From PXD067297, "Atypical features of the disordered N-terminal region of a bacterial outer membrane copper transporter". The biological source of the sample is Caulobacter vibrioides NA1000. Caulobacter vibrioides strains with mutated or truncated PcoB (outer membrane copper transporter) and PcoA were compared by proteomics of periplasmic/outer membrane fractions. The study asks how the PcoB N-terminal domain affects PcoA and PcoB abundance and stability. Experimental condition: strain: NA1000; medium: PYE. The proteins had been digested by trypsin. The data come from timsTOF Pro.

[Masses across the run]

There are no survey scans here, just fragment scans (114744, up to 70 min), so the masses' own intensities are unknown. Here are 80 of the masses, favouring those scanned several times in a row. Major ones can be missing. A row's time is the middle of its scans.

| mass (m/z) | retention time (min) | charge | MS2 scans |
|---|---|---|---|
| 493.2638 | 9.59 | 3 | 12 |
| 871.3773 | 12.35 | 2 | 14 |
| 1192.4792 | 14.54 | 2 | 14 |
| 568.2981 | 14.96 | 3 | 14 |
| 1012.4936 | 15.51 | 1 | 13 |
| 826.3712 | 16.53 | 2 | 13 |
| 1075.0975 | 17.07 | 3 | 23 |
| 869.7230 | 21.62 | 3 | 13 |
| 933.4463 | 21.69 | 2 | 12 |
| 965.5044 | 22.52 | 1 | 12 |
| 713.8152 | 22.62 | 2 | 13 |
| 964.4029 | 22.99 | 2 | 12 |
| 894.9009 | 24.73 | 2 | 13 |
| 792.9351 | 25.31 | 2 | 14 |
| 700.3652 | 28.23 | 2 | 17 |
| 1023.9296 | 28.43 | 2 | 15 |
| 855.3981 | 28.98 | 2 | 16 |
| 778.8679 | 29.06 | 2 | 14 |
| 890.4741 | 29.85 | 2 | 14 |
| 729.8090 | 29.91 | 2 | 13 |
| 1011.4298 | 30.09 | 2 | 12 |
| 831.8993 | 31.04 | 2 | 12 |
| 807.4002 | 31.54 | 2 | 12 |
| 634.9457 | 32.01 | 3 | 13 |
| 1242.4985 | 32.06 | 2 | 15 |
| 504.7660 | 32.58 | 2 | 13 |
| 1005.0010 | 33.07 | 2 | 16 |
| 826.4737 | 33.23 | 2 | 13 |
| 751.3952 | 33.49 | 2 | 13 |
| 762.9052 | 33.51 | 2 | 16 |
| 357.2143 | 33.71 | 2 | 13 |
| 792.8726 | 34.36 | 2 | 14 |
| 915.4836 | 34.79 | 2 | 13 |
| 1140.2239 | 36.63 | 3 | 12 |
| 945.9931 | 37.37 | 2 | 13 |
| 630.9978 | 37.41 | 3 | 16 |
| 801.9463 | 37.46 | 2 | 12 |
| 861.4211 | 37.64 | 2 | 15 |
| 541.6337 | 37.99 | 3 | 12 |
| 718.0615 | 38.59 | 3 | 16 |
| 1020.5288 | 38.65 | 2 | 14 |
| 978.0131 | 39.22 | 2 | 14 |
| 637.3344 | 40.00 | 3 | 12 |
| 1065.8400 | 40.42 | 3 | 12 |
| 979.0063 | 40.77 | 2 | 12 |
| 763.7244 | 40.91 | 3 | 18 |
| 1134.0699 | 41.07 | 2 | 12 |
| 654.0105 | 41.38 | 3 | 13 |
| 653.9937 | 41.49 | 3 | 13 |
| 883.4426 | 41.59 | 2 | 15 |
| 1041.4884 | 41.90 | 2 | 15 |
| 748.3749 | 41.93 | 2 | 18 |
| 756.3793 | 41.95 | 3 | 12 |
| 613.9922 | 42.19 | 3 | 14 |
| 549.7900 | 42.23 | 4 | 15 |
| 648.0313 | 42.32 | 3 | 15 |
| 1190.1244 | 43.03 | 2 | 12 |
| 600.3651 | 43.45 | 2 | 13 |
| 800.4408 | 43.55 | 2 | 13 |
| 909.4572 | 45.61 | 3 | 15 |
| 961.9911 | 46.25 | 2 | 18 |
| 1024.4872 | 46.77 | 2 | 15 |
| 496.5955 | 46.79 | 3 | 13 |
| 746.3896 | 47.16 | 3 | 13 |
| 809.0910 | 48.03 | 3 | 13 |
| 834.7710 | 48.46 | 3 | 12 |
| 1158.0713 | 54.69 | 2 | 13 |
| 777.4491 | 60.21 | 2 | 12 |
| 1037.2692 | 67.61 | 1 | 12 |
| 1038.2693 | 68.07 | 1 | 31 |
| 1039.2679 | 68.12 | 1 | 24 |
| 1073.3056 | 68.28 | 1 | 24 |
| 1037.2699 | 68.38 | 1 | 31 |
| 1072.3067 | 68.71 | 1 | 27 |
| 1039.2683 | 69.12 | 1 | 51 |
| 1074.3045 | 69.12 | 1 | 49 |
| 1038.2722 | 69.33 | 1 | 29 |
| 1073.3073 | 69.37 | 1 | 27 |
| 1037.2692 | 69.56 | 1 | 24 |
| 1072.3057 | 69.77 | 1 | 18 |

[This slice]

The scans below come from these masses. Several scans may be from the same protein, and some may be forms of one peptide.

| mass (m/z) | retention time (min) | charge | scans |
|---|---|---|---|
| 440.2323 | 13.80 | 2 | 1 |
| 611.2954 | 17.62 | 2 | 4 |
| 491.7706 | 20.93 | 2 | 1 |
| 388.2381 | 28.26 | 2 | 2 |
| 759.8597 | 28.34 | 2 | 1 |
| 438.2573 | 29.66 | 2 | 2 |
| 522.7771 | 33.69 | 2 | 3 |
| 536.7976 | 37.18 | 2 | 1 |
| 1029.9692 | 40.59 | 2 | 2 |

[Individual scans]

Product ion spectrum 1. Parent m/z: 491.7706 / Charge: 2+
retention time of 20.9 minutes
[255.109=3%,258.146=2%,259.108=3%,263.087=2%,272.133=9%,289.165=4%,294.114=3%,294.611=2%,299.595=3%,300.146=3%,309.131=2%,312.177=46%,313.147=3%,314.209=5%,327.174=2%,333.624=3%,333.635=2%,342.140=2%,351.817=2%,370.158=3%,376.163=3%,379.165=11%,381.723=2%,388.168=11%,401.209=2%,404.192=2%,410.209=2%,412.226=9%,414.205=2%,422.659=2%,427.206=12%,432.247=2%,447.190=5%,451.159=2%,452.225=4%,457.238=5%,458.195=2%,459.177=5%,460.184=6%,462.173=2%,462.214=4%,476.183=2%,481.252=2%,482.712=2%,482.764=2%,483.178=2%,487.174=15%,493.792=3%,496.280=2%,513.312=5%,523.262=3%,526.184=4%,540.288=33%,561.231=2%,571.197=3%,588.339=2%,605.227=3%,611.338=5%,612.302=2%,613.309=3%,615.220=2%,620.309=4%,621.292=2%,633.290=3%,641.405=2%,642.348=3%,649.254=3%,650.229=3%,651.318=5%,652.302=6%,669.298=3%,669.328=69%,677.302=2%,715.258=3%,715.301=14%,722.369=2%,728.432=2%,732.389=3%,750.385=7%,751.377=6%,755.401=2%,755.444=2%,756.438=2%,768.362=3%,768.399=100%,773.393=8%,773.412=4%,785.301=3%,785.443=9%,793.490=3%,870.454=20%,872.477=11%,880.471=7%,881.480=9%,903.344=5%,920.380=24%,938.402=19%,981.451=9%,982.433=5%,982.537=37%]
Ranked matches:
#1 TLVELDHR	0.99
From: 16S rRNA m(2)G 1207 methyltransferase RsmC (CCNA_01914, A0A0H3C929)
Explained peaks:
768.40  y6+
669.33  y5+
312.18  y2+
540.29  y4+
427.21  y3+
881.48  y7+
750.39  y6-H2O+
751.38  y6-NH3+
652.30  y5-NH3+
651.32  y5-H2O+
314.21  b3+
523.26  y4-NH3+
432.25  y7-H2O++
482.76  parent-H2O++

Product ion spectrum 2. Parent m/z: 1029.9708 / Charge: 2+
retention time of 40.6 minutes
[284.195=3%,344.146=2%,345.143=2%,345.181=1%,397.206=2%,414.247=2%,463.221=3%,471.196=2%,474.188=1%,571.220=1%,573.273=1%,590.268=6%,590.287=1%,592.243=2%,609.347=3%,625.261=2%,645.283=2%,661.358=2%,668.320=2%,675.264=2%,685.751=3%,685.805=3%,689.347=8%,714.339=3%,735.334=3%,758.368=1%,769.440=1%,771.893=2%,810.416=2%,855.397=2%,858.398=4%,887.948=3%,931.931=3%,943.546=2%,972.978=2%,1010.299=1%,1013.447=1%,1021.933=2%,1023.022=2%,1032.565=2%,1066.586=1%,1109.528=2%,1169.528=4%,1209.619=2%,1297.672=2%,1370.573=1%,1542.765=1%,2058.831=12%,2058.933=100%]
Ranked matches:
#1 DLDFVVSNPPFHEGGGEDK	0.60
#2 something unlisted	0.40
From: 16S rRNA m(2)G 1207 methyltransferase RsmC (CCNA_01914, A0A0H3C929), if the peptide is right
Explained peaks:
2058.93  parent+
689.35  b6+
1169.53  y11+
858.40  y16++
685.81  y13++
735.33  y14++
344.15  b3+
661.36  a6+
758.37  b7-H2O+
590.29  b5+
1370.57  y13+

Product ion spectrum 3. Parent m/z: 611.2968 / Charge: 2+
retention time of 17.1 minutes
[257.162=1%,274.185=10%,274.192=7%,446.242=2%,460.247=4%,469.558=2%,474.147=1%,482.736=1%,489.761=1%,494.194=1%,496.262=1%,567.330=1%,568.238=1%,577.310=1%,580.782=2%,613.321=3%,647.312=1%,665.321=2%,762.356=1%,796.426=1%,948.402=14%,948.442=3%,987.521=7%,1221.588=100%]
Ranked matches:
#1 VDRFEDADVR	0.70
#2 something unlisted	0.30
From: Rod shape-determining protein MreD (CCNA_01614, A0A0H3C8E0), if the peptide is right
Explained peaks:
1221.59  parent+
948.40  b8+
274.19  y2+
460.25  y4+
257.16  y2-NH3+
647.31  b5+
762.36  b6+

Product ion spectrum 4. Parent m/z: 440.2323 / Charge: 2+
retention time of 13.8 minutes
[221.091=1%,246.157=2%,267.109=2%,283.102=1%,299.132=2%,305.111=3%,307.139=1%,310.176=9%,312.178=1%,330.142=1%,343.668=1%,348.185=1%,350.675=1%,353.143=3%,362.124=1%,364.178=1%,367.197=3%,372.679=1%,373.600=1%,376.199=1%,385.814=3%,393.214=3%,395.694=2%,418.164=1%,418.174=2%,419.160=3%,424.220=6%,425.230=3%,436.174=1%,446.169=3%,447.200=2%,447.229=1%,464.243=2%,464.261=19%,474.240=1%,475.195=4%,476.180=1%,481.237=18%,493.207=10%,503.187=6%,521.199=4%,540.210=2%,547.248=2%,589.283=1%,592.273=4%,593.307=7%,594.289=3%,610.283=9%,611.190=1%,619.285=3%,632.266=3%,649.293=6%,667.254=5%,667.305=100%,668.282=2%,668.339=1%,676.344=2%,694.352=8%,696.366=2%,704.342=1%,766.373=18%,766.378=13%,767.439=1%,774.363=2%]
Ranked matches:
#1 LVGEGGGYK	0.99
From: 16S rRNA m(2)G 1207 methyltransferase RsmC (CCNA_01914, A0A0H3C929)
Explained peaks:
667.31  y7+
481.24  y5+
766.37  y8+
310.18  y2+
610.28  y6+
649.29  y7-H2O+
424.22  y4+
592.27  y6-H2O+
367.20  y3+
221.09  internal GY

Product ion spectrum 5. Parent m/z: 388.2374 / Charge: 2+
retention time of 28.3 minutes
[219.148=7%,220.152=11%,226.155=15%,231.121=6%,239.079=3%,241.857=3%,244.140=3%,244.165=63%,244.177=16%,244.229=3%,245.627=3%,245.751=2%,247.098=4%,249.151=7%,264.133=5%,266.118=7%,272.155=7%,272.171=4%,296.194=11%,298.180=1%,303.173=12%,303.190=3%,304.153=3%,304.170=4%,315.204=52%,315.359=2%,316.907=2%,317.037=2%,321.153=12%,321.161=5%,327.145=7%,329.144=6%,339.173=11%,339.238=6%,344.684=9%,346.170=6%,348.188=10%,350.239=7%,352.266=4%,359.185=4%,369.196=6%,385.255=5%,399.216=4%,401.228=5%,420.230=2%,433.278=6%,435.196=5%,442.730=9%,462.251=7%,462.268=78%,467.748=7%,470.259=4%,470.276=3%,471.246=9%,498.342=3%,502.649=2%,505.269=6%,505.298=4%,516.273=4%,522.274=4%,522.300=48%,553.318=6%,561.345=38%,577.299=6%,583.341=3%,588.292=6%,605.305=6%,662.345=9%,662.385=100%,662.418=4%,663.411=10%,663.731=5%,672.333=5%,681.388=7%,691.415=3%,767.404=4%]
Ranked matches:
#1 LTVFAPK	0.99
From: 16S rRNA m(2)G 1207 methyltransferase RsmC (CCNA_01914, A0A0H3C929)
Explained peaks:
662.39  y6+
462.27  y4+
244.17  y2+
315.20  y3+
561.35  y5+
226.16  y2-H2O+
296.19  b3-H2O+
298.18  y3-NH3+

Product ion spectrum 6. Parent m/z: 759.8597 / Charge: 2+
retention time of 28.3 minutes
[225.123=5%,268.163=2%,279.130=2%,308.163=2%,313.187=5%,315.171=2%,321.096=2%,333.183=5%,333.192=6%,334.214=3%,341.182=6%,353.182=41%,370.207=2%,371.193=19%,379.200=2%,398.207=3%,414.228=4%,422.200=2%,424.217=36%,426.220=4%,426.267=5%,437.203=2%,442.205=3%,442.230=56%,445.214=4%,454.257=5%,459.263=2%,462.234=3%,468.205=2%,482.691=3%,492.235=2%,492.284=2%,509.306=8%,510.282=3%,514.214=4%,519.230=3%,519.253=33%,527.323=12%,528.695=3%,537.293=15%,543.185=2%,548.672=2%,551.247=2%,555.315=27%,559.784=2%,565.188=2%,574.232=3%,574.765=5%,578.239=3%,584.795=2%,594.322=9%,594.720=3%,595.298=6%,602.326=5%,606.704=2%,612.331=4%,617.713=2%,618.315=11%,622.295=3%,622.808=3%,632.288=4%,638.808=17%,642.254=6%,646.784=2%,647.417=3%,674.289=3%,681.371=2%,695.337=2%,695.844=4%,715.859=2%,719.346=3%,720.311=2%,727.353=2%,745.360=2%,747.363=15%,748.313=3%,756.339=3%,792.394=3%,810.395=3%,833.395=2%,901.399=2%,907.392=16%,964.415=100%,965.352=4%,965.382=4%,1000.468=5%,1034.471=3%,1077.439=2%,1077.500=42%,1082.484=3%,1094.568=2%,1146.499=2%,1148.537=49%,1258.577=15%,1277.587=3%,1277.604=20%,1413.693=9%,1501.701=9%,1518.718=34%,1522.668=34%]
Ranked matches:
#1 ELQALGC[Carbamidomethyl]EVGESAR	0.99
From: 16S rRNA m(2)G 1207 methyltransferase RsmC (CCNA_01914, A0A0H3C929)
Explained peaks:
964.42  y9+
442.23  b4+
1148.54  y11+
1077.50  y10+
353.18  b3-H2O+
424.22  b4-H2O+
1518.72  parent+
519.25  y5+
555.32  b5+
371.19  b3+
638.81  y12++
907.39  y8+
747.36  y7+
1258.58  y12-H2O+
537.29  b5-H2O+
527.32  a5+
618.32  y6+
594.32  b6-H2O+
595.30  b6-NH3+
333.19  y3+
1000.47  b9+
574.77  y11++
225.12  b2-H2O+
313.19  internal LQA
612.33  b6+
462.23  y4+
695.34  y13++
370.21  internal QALG
901.40  b8+

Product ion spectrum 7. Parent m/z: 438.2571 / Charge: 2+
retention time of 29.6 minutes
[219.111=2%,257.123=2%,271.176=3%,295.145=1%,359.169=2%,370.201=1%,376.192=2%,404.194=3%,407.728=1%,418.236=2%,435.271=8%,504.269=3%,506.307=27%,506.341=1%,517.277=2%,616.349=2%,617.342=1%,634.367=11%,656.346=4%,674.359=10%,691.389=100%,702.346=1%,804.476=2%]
Ranked matches:
#1 ALGQAFIR	0.99
From: 16S rRNA m(2)G 1207 methyltransferase RsmC (CCNA_01914, A0A0H3C929)
Explained peaks:
691.39  y6+
506.31  y4+
634.37  y5+
674.36  y6-NH3+
435.27  y3+
404.19  internal GQAF
271.18  y2-NH3+
804.48  y7+
257.12  internal GQA
219.11  internal AF
617.34  y5-NH3+

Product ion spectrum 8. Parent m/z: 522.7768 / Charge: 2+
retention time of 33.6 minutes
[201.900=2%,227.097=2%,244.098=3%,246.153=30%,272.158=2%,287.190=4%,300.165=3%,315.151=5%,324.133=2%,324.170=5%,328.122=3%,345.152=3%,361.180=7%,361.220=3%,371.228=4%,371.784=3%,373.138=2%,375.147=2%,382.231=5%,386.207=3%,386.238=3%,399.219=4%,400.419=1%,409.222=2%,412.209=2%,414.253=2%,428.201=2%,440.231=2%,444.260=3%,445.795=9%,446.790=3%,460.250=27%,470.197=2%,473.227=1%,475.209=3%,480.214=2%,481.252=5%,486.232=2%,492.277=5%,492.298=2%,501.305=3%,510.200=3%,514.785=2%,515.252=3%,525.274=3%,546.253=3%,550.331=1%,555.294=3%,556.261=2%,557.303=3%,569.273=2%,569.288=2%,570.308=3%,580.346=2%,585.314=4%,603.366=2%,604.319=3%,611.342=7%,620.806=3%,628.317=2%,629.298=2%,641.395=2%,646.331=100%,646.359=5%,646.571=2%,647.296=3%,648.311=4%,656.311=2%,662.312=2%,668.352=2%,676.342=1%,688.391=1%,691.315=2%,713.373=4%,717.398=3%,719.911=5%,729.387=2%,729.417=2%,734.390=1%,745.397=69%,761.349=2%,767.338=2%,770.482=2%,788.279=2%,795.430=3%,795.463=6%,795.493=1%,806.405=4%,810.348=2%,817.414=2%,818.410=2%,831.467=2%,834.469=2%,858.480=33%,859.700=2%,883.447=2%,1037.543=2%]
Ranked matches:
#1 GEIVWVDAR	0.99
From: 16S rRNA m(2)G 1207 methyltransferase RsmC (CCNA_01914, A0A0H3C929)
Explained peaks:
646.33  y5+
745.40  y6+
858.48  y7+
246.15  y2+
460.25  y4+
361.18  y3+
315.15  y5-NH3++
399.22  b4+
585.31  b5+
371.23  a4+
557.30  a5+
629.30  y5-NH3+
272.16  a3+
628.32  y5-H2O+

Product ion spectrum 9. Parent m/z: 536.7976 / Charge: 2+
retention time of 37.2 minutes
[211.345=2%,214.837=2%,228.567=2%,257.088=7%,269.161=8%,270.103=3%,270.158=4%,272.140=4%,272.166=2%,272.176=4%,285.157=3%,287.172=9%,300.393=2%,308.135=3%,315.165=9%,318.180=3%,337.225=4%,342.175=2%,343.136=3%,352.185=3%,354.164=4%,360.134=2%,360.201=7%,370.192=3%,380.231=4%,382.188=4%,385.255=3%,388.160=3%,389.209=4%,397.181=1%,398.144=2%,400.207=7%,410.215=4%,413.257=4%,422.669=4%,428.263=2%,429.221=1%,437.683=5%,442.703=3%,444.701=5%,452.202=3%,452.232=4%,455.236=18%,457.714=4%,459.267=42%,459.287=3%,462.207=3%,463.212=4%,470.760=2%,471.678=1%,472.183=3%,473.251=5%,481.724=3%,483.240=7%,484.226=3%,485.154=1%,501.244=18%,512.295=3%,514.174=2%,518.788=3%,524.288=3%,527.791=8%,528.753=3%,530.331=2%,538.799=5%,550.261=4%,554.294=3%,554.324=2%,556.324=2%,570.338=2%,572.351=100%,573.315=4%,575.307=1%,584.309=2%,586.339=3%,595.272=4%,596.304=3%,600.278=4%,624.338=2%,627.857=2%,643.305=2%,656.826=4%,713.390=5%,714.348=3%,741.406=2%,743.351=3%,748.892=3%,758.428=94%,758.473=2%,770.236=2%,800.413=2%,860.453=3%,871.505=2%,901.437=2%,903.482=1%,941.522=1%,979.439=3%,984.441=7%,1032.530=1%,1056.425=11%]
Ranked matches:
#1 GGSLWIVANR	0.99
From: 16S rRNA m(2)G 1207 methyltransferase RsmC (CCNA_01914, A0A0H3C929)
Explained peaks:
572.35  y5+
758.43  y6+
459.27  y4+
501.24  b5+
287.17  a4+
315.17  b4+
527.79  parent-H2O++
483.24  b5-H2O+
360.20  y3+
713.39  b7+
473.25  a5+
413.26  internal LWI
285.16  internal VAN
871.51  y7+
741.41  y6-NH3+
941.52  y8-NH3+

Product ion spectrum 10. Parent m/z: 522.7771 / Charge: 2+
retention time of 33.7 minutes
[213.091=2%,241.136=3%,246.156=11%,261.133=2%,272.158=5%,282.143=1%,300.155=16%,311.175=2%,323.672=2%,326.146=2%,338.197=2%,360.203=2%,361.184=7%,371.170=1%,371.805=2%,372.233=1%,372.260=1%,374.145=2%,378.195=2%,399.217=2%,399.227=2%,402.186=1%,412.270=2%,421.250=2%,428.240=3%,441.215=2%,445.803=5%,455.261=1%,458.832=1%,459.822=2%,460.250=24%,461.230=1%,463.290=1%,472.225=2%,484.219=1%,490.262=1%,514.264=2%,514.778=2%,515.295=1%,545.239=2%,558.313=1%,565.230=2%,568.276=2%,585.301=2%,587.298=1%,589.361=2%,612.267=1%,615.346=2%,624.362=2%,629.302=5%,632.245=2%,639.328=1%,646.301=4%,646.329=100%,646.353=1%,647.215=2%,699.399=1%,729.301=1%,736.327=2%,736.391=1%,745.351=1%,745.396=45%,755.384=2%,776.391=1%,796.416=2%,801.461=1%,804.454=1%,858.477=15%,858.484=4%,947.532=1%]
Same precursor as scan 8 and at about the same time. The peaks in common include scan 8's b4+, b5+, y2+, y3+, y4+, y5+, y6+ and y7+.
Ranked matches:
#1 GEIVWVDAR	0.99
From: 16S rRNA m(2)G 1207 methyltransferase RsmC (CCNA_01914, A0A0H3C929)
Explained peaks:
646.33  y5+
745.40  y6+
460.25  y4+
300.16  b3+
246.16  y2+
361.18  y3+
629.30  y5-NH3+
272.16  a3+
858.48  y7+
399.23  b4+
323.67  y5++
585.30  b5+
514.26  parent-NH3++
282.14  b3-H2O+

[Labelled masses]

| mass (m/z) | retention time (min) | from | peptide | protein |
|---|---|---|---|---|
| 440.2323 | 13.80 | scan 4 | LVGEGGGYK | 16S rRNA m(2)G 1207 methyltransferase RsmC (A0A0H3C929) |
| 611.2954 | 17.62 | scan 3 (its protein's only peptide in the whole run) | VDRFEDADVR (uncertain) | Rod shape-determining protein MreD (A0A0H3C8E0), if the peptide is right (rests on one peptide) |
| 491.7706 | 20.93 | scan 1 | TLVELDHR | 16S rRNA m(2)G 1207 methyltransferase RsmC (A0A0H3C929) |
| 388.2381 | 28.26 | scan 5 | LTVFAPK | 16S rRNA m(2)G 1207 methyltransferase RsmC (A0A0H3C929) |
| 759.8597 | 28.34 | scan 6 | ELQALGC[Carbamidomethyl]EVGESAR | 16S rRNA m(2)G 1207 methyltransferase RsmC (A0A0H3C929) |
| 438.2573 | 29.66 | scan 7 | ALGQAFIR | 16S rRNA m(2)G 1207 methyltransferase RsmC (A0A0H3C929) |
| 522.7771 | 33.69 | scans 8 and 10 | GEIVWVDAR | 16S rRNA m(2)G 1207 methyltransferase RsmC (A0A0H3C929) |
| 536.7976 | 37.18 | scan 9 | GGSLWIVANR | 16S rRNA m(2)G 1207 methyltransferase RsmC (A0A0H3C929) |
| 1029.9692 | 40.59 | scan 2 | DLDFVVSNPPFHEGGGEDK (uncertain) | 16S rRNA m(2)G 1207 methyltransferase RsmC (A0A0H3C929), if the peptide is right |

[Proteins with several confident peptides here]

- Scans 1, 4, 5, 6, 7, 8, 9 and 10: 7 peptides of 16S rRNA m(2)G 1207 methyltransferase RsmC (CCNA_01914, A0A0H3C929). These scans cover residues 75-81, 91-104, 192-199, 213-221, 246-253, 262-271 and 288-296 of its 302 residues. Scan 2 may belong here too.